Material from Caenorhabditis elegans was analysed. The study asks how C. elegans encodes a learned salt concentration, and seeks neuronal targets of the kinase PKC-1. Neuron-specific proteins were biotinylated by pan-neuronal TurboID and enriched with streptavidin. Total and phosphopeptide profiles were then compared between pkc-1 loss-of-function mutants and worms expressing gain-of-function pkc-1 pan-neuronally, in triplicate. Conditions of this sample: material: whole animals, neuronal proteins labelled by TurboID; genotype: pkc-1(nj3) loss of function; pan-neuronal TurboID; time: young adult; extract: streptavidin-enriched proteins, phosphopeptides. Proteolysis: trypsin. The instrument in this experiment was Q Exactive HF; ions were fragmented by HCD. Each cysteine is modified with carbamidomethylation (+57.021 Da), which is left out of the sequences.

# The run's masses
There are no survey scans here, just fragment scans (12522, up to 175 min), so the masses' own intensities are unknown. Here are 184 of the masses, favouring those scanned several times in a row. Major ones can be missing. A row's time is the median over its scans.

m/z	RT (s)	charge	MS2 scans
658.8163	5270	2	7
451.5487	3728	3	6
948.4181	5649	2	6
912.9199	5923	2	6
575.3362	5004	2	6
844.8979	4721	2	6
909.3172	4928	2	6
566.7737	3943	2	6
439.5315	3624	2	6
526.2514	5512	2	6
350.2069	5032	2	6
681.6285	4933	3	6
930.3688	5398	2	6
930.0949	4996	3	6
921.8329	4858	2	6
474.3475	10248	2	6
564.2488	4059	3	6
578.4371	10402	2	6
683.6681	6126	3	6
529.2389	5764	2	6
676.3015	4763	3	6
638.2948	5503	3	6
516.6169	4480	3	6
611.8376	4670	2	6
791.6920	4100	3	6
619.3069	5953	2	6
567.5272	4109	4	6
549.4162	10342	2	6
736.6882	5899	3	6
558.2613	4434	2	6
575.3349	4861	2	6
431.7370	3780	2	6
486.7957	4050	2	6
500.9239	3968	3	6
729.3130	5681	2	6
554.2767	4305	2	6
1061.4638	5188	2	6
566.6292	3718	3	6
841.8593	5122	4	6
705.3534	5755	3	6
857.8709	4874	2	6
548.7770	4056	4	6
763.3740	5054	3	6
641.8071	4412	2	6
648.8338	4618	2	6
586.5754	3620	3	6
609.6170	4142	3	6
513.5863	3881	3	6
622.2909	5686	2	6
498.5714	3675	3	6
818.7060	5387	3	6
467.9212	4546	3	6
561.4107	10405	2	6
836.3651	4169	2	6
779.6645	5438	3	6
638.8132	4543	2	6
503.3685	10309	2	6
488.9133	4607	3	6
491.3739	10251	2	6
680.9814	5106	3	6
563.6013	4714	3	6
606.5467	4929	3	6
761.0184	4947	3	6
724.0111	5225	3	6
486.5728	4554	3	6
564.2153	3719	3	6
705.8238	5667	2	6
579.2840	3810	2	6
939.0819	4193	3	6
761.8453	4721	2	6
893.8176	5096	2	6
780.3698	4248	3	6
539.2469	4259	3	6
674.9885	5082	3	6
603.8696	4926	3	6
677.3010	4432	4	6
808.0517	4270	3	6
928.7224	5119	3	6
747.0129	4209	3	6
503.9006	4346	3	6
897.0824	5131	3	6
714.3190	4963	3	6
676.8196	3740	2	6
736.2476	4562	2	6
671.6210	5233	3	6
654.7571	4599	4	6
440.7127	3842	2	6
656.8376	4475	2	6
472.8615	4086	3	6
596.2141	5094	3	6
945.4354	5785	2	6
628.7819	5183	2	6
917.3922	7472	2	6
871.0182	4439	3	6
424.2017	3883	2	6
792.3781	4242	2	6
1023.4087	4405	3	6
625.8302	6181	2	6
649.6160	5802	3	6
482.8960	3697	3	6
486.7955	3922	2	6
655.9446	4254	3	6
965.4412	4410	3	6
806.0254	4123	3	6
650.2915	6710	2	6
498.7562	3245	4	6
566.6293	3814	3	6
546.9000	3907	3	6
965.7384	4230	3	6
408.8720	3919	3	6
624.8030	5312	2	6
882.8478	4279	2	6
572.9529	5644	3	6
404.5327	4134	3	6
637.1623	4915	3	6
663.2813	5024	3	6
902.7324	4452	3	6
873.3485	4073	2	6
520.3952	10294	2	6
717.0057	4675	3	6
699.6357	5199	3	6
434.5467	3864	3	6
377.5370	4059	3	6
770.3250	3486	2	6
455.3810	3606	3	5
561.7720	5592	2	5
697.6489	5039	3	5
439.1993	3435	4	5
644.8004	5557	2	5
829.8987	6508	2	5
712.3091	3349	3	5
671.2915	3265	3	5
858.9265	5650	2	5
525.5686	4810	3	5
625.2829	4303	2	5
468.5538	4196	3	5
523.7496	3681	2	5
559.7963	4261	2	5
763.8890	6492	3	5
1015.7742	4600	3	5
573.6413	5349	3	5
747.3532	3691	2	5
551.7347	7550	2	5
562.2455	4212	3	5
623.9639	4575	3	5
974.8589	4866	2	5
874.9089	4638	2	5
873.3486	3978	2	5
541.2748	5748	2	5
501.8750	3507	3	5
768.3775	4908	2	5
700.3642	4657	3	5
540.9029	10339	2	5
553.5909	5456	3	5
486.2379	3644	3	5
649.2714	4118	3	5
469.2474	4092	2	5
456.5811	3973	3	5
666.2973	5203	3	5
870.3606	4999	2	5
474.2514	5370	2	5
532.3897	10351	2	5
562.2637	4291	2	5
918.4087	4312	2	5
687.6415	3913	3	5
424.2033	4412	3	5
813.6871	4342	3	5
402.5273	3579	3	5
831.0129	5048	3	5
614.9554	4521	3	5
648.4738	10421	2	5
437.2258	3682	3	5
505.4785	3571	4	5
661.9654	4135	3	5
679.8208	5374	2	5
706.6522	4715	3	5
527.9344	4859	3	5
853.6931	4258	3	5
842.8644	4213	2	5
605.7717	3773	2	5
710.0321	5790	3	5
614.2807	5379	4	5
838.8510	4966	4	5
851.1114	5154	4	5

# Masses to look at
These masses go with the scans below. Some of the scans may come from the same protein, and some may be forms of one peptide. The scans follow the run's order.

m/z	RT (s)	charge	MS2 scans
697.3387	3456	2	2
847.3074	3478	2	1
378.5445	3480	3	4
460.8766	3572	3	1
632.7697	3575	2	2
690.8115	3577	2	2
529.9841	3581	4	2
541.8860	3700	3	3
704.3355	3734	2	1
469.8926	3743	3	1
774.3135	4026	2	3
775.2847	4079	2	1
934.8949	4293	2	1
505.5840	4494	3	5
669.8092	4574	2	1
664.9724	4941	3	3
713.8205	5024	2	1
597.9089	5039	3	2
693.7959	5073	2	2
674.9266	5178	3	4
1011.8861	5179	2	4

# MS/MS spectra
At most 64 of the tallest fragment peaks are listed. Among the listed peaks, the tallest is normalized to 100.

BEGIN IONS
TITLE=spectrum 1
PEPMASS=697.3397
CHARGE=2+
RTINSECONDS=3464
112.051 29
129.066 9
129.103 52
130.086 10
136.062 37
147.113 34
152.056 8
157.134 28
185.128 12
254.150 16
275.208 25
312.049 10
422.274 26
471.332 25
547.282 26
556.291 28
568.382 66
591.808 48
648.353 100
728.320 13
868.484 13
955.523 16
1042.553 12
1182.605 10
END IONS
Fragment ions: 129.10 (y1-H2O); 130.09 (y1-NH3); 147.11 (y1); 157.13 (a2); 185.13 (b2); 254.15 (b3-H3PO4); 275.21 (y2); 422.27 (internal-PPVK); 471.33 (y4); 556.29 (y11-H3PO4(2+)); 568.38 (y5); 591.81 (y12-H3PO4(2+)); 648.35 (precursor-H3PO4(2+)); 728.32 (b8-H3PO4); 868.48 (y8); 955.52 (y9); 1042.55 (y10); 1182.61 (y12-H3PO4)
Peptide matches: {"IAS[Phospho]SSGNEPPVKK": 0.98}

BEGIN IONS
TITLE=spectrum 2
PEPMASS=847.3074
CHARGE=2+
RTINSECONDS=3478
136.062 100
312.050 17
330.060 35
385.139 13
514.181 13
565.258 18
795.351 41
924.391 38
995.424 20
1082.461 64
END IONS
Fragment ions: 385.14 (b4-H3PO4); 514.18 (b5-H3PO4); 565.26 (y5); 795.35 (y7); 924.39 (y8); 995.42 (y9); 1082.46 (y10)
Peptide matches: {"ADS[Phospho]EESAETEESSSR": 0.90}

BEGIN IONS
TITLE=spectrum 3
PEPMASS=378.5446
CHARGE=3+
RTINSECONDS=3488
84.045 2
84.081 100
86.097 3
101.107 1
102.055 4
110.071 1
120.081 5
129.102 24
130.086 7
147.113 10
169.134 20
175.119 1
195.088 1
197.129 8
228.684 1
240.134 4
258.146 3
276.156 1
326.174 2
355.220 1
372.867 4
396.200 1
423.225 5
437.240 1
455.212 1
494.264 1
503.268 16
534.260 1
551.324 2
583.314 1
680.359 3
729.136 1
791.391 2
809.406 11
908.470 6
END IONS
Fragment ions: 84.05 (immonium E-H2O); 84.08 (immonium K-NH3); 101.11 (a1); 102.06 (immonium E); 120.08 (immonium F); 129.10 (y1-H2O); 130.09 (y1-NH3); 147.11 (y1); 258.15 (y2-H2O); 276.16 (y2); 326.17 (internal-PVE); 372.87 (precursor-NH3(3+)); 396.20 (y6-H2O(2+)); 423.23 (y3); 437.24 (b4-NH3); 455.21 (internal-PVEE); 494.26 (b8(2+)); 503.27 (y8(2+)); 534.26 (internal-EEKF); 551.32 (y4); 583.31 (b5); 680.36 (y5); 791.39 (y6-H2O); 809.41 (y6); 908.47 (y7)
Peptide matches: {"KPVEEKFEK": 0.99}

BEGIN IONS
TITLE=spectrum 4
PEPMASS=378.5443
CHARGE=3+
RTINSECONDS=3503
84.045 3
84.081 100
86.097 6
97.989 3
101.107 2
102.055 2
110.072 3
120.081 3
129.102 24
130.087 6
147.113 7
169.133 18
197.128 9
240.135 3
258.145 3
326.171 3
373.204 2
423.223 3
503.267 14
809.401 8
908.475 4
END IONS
The same precursor as scan 3 and at about the same time. The peaks in common include that scan's y1, y3, y6, y7 and y8(2+).
Fragment ions: 84.05 (immonium E-H2O); 84.08 (immonium K-NH3); 101.11 (a1); 102.06 (immonium E); 120.08 (immonium F); 129.10 (y1-H2O); 130.09 (y1-NH3); 147.11 (y1); 258.15 (y2-H2O); 326.17 (internal-PVE); 423.22 (y3); 503.27 (y8(2+)); 809.40 (y6); 908.48 (y7)
Peptide matches: {"KPVEEKFEK": 0.99}

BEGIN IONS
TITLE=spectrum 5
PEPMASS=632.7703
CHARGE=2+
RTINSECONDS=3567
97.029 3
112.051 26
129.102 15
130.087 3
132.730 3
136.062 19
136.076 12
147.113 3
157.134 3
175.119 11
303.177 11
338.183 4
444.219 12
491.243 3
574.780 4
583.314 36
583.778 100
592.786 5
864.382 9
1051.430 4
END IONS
Fragment ions: nothing assigned
Peptide matches: unidentified

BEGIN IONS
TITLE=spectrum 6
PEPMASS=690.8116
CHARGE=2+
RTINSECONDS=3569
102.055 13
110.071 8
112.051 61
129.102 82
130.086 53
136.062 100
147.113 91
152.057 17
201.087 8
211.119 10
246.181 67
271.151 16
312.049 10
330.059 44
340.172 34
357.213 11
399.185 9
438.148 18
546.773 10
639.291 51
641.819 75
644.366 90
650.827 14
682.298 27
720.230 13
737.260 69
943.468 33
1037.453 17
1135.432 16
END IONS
Fragment ions: 102.06 (immonium E); 129.10 (y1-H2O); 130.09 (y1-NH3); 147.11 (y1); 201.09 (internal-AE); 246.18 (y2); 271.15 (b2); 340.17 (b3-H3PO4); 357.21 (y3-H2O); 399.19 (internal-PTAE); 438.15 (b3); 639.29 (b6-H3PO4); 641.82 (precursor-H3PO4(2+)); 644.37 (y6); 682.30 (precursor-NH3(2+)); 720.23 (b6-NH3); 737.26 (b6); 943.47 (y9); 1037.45 (b10-H3PO4); 1135.43 (b10)
Peptide matches: {"NRS[Phospho]PSDPTAEVK": 0.90}

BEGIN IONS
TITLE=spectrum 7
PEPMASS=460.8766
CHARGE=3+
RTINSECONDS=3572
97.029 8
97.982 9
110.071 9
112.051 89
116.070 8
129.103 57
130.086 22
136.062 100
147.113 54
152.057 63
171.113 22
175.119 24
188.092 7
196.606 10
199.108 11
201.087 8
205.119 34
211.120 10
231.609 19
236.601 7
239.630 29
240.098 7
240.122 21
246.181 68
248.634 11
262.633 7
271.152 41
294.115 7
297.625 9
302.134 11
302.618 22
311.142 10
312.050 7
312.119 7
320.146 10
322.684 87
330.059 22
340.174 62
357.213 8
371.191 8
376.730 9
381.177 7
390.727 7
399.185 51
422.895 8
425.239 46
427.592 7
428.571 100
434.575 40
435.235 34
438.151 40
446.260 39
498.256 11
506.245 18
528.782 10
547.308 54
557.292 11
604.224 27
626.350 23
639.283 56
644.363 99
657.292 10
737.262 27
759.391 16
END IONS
The same neutral mass as scan 6, at another charge and at about the same time. Shared peaks include scan 6's b2, b3, b6, y1, y2 and y6.
Fragment ions: 129.10 (y1-H2O); 130.09 (y1-NH3); 147.11 (y1); 171.11 (internal-PT-CO); 199.11 (internal-PT); 201.09 (internal-AE); 246.18 (y2); 262.63 (b5-H3PO4(2+)); 271.15 (b2); 302.13 (internal-TAE); 302.62 (b5-H2O(2+)); 320.15 (b6-H3PO4(2+)); 322.68 (y6(2+)); 340.17 (b3-H3PO4); 357.21 (y3-H2O); 371.19 (y7-H2O(2+)); 399.19 (internal-PTAE); 438.15 (b3); 446.26 (y4); 498.26 (internal-PTAEV); 547.31 (y5); 604.22 (b5-H2O); 626.35 (y6-H2O); 639.28 (b6-H3PO4); 644.36 (y6); 737.26 (b6); 759.39 (y7)
Peptide matches: {"NRS[Phospho]PSDPTAEVK": 0.99}

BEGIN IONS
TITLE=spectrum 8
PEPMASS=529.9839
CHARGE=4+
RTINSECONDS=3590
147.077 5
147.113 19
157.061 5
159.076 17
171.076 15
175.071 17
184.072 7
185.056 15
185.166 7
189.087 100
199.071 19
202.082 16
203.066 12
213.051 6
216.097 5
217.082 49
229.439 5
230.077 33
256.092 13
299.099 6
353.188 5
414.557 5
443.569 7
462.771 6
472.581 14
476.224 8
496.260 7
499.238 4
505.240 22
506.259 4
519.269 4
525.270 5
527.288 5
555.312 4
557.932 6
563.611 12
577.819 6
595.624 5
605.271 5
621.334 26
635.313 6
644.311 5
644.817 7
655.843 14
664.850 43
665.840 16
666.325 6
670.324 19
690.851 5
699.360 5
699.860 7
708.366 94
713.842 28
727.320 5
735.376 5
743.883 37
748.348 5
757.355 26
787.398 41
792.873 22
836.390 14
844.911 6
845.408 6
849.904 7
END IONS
Fragment ions: 147.08 (internal-SS-CO); 147.11 (y1); 157.06 (internal-SS-H2O); 159.08 (internal-SA); 175.07 (internal-SS); 185.06 (internal-DS-H2O); 189.09 (a2); 199.07 (b2-H2O); 202.08 (internal-ND-CO); 203.07 (internal-DS); 216.10 (internal-TN); 217.08 (b2); 230.08 (internal-ND); 462.77 (y8-H3PO4(2+)); 476.22 (y12(3+)); 505.24 (y13(3+)); 527.29 (y9-H3PO4(2+)); 555.31 (y5-H3PO4); 557.93 (y15(3+)); 577.82 (y10-H3PO4(2+)); 621.33 (y11-H3PO4(2+)); 664.85 (y12-H3PO4(2+)); 670.32 (y11(2+)); 708.37 (y13-H3PO4(2+)); 713.84 (y12(2+)); 743.88 (y14-H3PO4(2+)); 748.35 (y13-H2O(2+)); 757.36 (y13(2+)); 787.40 (y15-H3PO4(2+)); 792.87 (y14(2+)); 836.39 (y15(2+)); 844.91 (y16-H3PO4(2+)); 845.41 (y16-H3PO4(2+) iso1)
Peptide matches: {"DTNDSASSSTEGRRPS[Phospho]IEK": 0.95}

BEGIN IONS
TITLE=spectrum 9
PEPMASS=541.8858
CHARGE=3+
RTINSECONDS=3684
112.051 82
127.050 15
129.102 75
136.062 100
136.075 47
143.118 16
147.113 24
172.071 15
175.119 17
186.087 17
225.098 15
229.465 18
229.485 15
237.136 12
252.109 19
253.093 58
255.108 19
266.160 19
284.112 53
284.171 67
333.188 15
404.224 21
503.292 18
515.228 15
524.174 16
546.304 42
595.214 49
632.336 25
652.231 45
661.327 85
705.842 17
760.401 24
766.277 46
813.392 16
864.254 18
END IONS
Fragment ions: 127.05 (b2(2+)); 129.10 (y1-H2O); 136.08 (immonium Y); 147.11 (y1); 172.07 (internal-GN); 225.10 (a2); 237.14 (internal-VH); 253.09 (b2); 266.16 (y2-H2O); 284.17 (y2); 515.23 (internal-DYVH); 524.17 (b5-H3PO4); 546.30 (y4); 595.21 (b6-H3PO4); 652.23 (b7-H3PO4); 661.33 (y5); 760.40 (y6); 766.28 (b8-H3PO4); 864.25 (b8)
Peptide matches: {"DHSDS[Phospho]AGNVDYVHK": 0.60, "DHS[Phospho]DSAGNVDYVHK": 0.35}
The peaks do not settle the modification site.

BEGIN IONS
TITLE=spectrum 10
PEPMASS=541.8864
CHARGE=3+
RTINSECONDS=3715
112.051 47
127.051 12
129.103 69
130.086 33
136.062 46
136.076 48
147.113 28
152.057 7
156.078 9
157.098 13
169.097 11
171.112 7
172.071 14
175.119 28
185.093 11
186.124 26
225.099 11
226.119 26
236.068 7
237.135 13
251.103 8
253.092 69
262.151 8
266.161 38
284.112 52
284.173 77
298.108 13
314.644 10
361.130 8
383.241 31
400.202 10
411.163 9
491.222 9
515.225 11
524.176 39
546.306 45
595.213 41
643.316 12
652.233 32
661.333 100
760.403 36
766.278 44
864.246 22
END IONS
Fragment ions: 127.05 (b2(2+)); 129.10 (y1-H2O); 130.09 (y1-NH3); 136.08 (immonium Y); 147.11 (y1); 172.07 (internal-GN); 225.10 (a2); 237.14 (internal-VH); 253.09 (b2); 266.16 (y2-H2O); 284.17 (y2); 298.11 (b6-H3PO4(2+)); 383.24 (y3); 400.20 (internal-YVH); 515.23 (internal-DYVH); 524.18 (b5-H3PO4); 546.31 (y4); 595.21 (b6-H3PO4); 643.32 (y5-H2O); 652.23 (b7-H3PO4); 661.33 (y5); 760.40 (y6); 766.28 (b8-H3PO4); 864.25 (b8)
Peptide matches: {"DHSDS[Phospho]AGNVDYVHK": 0.70, "DHS[Phospho]DSAGNVDYVHK": 0.30}
The peaks do not settle the modification site.

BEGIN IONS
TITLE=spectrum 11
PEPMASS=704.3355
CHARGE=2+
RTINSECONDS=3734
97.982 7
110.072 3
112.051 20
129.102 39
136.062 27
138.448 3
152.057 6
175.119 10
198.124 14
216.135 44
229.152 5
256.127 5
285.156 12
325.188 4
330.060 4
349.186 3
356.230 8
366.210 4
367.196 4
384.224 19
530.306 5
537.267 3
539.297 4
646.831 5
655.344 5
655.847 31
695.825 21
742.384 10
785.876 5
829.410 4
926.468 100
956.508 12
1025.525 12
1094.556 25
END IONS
Fragment ions: 175.12 (y1); 198.12 (b2-H2O); 216.14 (b2); 285.16 (b3-H3PO4); 384.22 (b4-H3PO4); 530.31 (y4); 655.34 (precursor-H3PO4(2+)); 695.83 (precursor-NH3(2+)); 742.38 (y6); 829.41 (y7); 926.47 (y8); 1025.53 (y9); 1094.56 (y10-H3PO4)
Peptide matches: {"SKS[Phospho]VPSPDQVQR": 0.95}

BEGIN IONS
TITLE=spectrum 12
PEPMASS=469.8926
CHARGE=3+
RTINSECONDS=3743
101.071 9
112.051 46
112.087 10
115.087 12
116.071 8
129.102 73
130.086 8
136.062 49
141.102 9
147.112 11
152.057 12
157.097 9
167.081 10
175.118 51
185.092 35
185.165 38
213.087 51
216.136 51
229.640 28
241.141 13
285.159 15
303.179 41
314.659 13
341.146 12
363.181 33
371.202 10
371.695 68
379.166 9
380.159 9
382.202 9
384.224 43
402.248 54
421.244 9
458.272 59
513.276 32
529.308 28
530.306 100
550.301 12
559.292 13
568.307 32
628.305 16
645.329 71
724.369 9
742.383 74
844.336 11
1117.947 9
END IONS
Same neutral mass as scan 11, at another charge and at about the same time. Shared peaks include scan 11's b2, y1, y4 and y6.
Fragment ions: 101.07 (immonium Q); 112.09 (immonium R-NH3); 157.10 (internal-PS-CO); 167.08 (internal-PS-H2O); 175.12 (y1); 185.09 (internal-PS); 213.09 (internal-PD); 216.14 (b2); 241.14 (b5-H3PO4(2+)); 285.16 (b3-H3PO4); 303.18 (y2); 314.66 (y5-NH3(2+)); 341.15 (internal-PDQ); 363.18 (y6-NH3(2+)); 371.70 (y6(2+)); 384.22 (b4-H3PO4); 402.25 (y3); 513.28 (y9(2+)); 530.31 (y4); 568.31 (b6-H3PO4); 628.31 (y5-NH3); 645.33 (y5); 724.37 (y6-H2O); 742.38 (y6)
Peptide matches: {"SKS[Phospho]VPSPDQVQR": 0.50, "SKSVPS[Phospho]PDQVQR": 0.40, "S[Phospho]KSVPSPDQVQR": 0.05}
The peaks do not settle the modification site.

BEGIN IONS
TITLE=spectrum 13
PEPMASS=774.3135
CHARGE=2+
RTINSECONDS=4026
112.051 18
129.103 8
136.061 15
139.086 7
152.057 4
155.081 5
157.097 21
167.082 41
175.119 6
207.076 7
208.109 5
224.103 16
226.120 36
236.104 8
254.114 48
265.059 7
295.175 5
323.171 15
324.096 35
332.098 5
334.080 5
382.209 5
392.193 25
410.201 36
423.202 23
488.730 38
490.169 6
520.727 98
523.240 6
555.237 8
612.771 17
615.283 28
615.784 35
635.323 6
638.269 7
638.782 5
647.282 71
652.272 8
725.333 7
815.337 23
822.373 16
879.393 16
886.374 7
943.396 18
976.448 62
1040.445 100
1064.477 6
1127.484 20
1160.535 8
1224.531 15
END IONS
Fragment ions: 129.10 (a2); 139.09 (b2-H2O); 155.08 (internal-PG); 157.10 (b2); 175.12 (y1); 226.12 (b3-H3PO4); 265.06 (internal-S[Phospho]P); 323.17 (b4-H3PO4); 324.10 (b3); 410.20 (b5-H3PO4); 423.20 (y3); 488.73 (y9-CH4SO(2+)); 490.17 (b5-H2O); 520.73 (y9(2+)); 555.24 (y10-H2O(2+)); 612.77 (y11(2+)); 647.28 (y12-H3PO4(2+)); 652.27 (y5); 725.33 (precursor-H3PO4(2+)); 815.34 (y6); 822.37 (y7-CH4SO); 879.39 (y8-CH4SO); 886.37 (y7); 943.40 (y8); 976.45 (y9-CH4SO); 1040.45 (y9); 1127.48 (y10); 1160.54 (y11-CH4SO); 1224.53 (y11)
Peptide matches: {"GVS[Phospho]PSPGAYNDTM[Oxidation]R": 0.99}

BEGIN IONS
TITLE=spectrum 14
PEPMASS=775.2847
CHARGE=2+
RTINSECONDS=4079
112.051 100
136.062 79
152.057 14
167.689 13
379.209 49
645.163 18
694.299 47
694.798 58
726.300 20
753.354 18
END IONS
Fragment ions: 379.21 (y3); 726.30 (precursor-H3PO4(2+)); 753.35 (y7)
Peptide matches: {"[Acetyl]-M[Oxidation]DSST[Phospho]HSTADFGR": 0.25, "[Acetyl]-M[Oxidation]DSS[Phospho]THSTADFGR": 0.20, "[Acetyl]-M[Oxidation]DS[Phospho]STHSTADFGR": 0.15}
The peaks do not settle the modification site.

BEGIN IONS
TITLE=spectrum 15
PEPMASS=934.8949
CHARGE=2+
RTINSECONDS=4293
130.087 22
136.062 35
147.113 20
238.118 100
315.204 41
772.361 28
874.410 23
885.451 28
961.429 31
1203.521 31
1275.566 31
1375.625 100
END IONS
Fragment ions: 130.09 (y1-NH3); 147.11 (y1); 315.20 (y3); 772.36 (y15(2+)); 874.41 (y8); 961.43 (y9); 1203.52 (y11); 1375.63 (y13)
Peptide matches: {"SAS[Phospho]PATANQSSWGDNPAK": 0.70, "S[Phospho]ASPATANQSSWGDNPAK": 0.20}
The peaks do not settle the modification site.

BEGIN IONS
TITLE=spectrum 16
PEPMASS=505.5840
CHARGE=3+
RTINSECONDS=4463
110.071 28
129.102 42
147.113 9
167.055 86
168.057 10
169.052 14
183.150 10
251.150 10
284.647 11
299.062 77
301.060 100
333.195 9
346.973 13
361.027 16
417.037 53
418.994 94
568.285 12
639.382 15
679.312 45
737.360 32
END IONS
Fragment ions: nothing assigned
Peptide matches: no reliable match

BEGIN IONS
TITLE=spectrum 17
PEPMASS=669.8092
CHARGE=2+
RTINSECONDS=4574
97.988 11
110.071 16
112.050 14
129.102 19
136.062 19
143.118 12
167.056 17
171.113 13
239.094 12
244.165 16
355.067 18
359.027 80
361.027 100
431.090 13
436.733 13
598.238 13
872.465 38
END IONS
Fragment ions: 129.10 (y1-H2O); 143.12 (a2); 171.11 (b2); 436.73 (y8(2+)); 872.47 (y8)
Peptide matches: {"AVS[Phospho]EPMIQAANK": 0.60}

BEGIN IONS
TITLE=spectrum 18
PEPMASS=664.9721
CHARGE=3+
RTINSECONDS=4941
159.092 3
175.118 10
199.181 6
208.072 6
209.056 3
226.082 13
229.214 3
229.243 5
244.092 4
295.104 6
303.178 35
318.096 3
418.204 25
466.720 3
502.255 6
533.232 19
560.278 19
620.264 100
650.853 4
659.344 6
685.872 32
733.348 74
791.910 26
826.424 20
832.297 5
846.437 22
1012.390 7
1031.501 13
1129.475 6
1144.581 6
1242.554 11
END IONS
Fragment ions: 175.12 (y1); 226.08 (b2-H2O); 244.09 (b2); 303.18 (y3); 318.10 (internal-SDD); 418.20 (y4); 533.23 (y5); 620.26 (y6); 685.87 (y13(2+)); 733.35 (y7); 791.91 (y15(2+)); 826.42 (y16-H3PO4(2+)); 832.30 (b7-H2O); 846.44 (y8); 1129.48 (b10-H2O); 1242.55 (b11-H2O)
Peptide matches: {"ENS[Phospho]PDARPTVIISDDAGR": 0.99}

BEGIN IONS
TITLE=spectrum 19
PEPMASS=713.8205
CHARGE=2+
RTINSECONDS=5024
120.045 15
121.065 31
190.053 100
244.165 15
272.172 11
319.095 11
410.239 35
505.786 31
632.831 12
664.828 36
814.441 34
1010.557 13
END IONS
Fragment ions: 190.05 (b1); 244.17 (y2); 319.10 (b2); 410.24 (y4-H3PO4); 505.79 (y9-H3PO4(2+)); 664.83 (precursor-H3PO4(2+)); 814.44 (y7-H3PO4); 1010.56 (y9-H3PO4)
Peptide matches: {"[Acetyl]-M[Oxidation]EPVFKEPS[Phospho]PK": 0.99}

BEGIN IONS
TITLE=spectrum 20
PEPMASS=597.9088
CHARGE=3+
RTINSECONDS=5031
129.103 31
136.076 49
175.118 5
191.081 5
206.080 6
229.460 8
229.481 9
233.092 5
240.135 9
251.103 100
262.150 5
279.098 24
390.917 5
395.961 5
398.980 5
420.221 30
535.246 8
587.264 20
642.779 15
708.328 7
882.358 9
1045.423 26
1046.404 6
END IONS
Fragment ions: 136.08 (immonium Y); 175.12 (y1); 251.10 (a2); 262.15 (y2); 279.10 (b2); 420.22 (y4); 535.25 (y5); 587.26 (y10-H3PO4(2+)); 708.33 (y12-H3PO4(2+)); 882.36 (y8-H3PO4); 1045.42 (y9-H3PO4)
Peptide matches: {"DYLEKYS[Phospho]DYDGTSR": 0.99}

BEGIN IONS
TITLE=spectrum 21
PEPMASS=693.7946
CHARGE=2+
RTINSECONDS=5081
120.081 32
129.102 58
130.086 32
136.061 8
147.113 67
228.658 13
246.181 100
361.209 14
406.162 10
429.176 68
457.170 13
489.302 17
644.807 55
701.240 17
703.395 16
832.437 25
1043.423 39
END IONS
Fragment ions: 120.08 (immonium F); 129.10 (y1-H2O); 130.09 (y1-NH3); 147.11 (y1); 246.18 (y2); 361.21 (y3); 457.17 (b4-H3PO4); 489.30 (y4); 644.81 (precursor-H3PO4(2+)); 701.24 (b6-H3PO4); 703.40 (y6); 832.44 (y7); 1043.42 (b9-H3PO4)
Peptide matches: {"[Gln->pyro-Glu]-QES[Phospho]FEDVKDVK": 0.99}

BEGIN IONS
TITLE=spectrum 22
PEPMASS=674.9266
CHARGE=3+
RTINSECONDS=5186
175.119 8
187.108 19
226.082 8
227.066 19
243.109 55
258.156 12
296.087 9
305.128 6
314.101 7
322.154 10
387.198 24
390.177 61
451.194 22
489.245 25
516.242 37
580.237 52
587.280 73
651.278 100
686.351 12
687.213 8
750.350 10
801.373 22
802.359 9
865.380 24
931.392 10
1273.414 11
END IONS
Fragment ions: 175.12 (y1); 226.08 (b2-NH3); 243.11 (b2); 258.16 (y2-CH4SO); 305.13 (y2-NH3); 322.15 (y2); 387.20 (y3-CH4SO); 390.18 (b3); 451.19 (y3); 489.25 (b4); 516.24 (y4-CH4SO); 580.24 (y4); 587.28 (y5-CH4SO); 651.28 (y5); 686.35 (y6-CH4SO); 750.35 (y6); 801.37 (y7-CH4SO); 865.38 (y7); 931.39 (b8-H3PO4); 1273.41 (b10)
Peptide matches: {"NQFVES[Phospho]DEEDVAEEM[Oxidation]R": 0.99}

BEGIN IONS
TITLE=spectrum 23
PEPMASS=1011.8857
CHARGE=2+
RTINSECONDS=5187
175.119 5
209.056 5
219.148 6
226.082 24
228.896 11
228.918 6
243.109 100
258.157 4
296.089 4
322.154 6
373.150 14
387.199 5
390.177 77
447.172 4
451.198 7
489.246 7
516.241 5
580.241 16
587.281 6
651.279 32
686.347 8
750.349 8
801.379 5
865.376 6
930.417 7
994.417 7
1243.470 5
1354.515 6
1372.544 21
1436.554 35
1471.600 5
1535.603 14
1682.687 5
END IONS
Same neutral mass as scan 22, at another charge and at about the same time. Shared peaks include scan 22's b4, y1, y2, y3, y4, y5, y6 and y7.
Fragment ions: 175.12 (y1); 226.08 (b2-NH3); 243.11 (b2); 258.16 (y2-CH4SO); 322.15 (y2); 373.15 (b3-NH3); 387.20 (y3-CH4SO); 390.18 (b3); 451.20 (y3); 489.25 (b4); 516.24 (y4-CH4SO); 580.24 (y4); 587.28 (y5-CH4SO); 651.28 (y5); 686.35 (y6-CH4SO); 750.35 (y6); 801.38 (y7-CH4SO); 865.38 (y7); 930.42 (y8-CH4SO); 994.42 (y8); 1436.55 (y12-H3PO4); 1535.60 (y13-H3PO4); 1682.69 (y14-H3PO4)
Peptide matches: {"NQFVES[Phospho]DEEDVAEEM[Oxidation]R": 0.99}

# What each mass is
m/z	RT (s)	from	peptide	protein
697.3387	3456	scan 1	IAS[Phospho]SSGNEPPVKK	dao-5
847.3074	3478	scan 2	ADS[Phospho]EESAETEESSSR	dao-5
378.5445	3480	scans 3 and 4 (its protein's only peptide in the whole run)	KPVEEKFEK	mccc-2 (rests on one peptide)
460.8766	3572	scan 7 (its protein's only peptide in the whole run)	NRS[Phospho]PSDPTAEVK	ckb-2 (rests on one peptide)
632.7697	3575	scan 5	not assigned	-
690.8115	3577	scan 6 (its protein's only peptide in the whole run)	NRS[Phospho]PSDPTAEVK	ckb-2 (rests on one peptide)
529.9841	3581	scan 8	DTNDSASSSTEGRRPS[Phospho]IEK	F46F11.1
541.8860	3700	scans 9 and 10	DHSDS[Phospho]AGNVDYVHK (site uncertain)	ifo-1
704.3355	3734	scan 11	SKS[Phospho]VPSPDQVQR	ifo-1
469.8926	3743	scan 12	SKS[Phospho]VPSPDQVQR (site uncertain)	ifo-1
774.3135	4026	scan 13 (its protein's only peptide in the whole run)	GVS[Phospho]PSPGAYNDTM[Oxidation]R	unc-112 (rests on one peptide)
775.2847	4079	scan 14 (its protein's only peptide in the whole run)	[Acetyl]-M[Oxidation]DSST[Phospho]HSTADFGR (only a guess)	spe-15, if the peptide is right (rests on one peptide)
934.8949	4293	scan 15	SAS[Phospho]PATANQSSWGDNPAK (site uncertain)	UBA domain-containing protein (G5EG81)
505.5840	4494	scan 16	not assigned	-
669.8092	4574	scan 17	AVS[Phospho]EPMIQAANK (uncertain)	vps-13d, if the peptide is right
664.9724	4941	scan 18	ENS[Phospho]PDARPTVIISDDAGR	sma-9
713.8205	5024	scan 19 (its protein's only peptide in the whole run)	[Acetyl]-M[Oxidation]EPVFKEPS[Phospho]PK	cyn-15 (rests on one peptide)
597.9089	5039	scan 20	DYLEKYS[Phospho]DYDGTSR	ifo-1
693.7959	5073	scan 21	[Gln->pyro-Glu]-QES[Phospho]FEDVKDVK	sma-9
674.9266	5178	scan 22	NQFVES[Phospho]DEEDVAEEM[Oxidation]R	UBA domain-containing protein (G5EG81)
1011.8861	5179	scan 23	NQFVES[Phospho]DEEDVAEEM[Oxidation]R	UBA domain-containing protein (G5EG81)

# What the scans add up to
- Scans 1 and 2: 2 peptides of Nucleolar protein dao-5 (dao-5, Q9XVS4). These scans cover residues 62-74 and 856-870 of its 971 residues.
- Scans 9, 10, 11, 12 and 20: 3 peptides of Intermediate Filament Organize (ifo-1, Q20330). These scans cover residues 78-89, 393-406 and 830-843 of its 1292 residues.
- Scans 15, 22 and 23: 2 peptides of UBA domain-containing protein (CELE_T24B8.7, G5EG81). These scans cover residues 89-106 and 199-214 of its 2938 residues.
- Scans 18 and 21: 2 peptides of Transcription factor sma-9 (sma-9, Q7JM44). These scans cover residues 1376-1386 and 1388-1405 of its 2242 residues.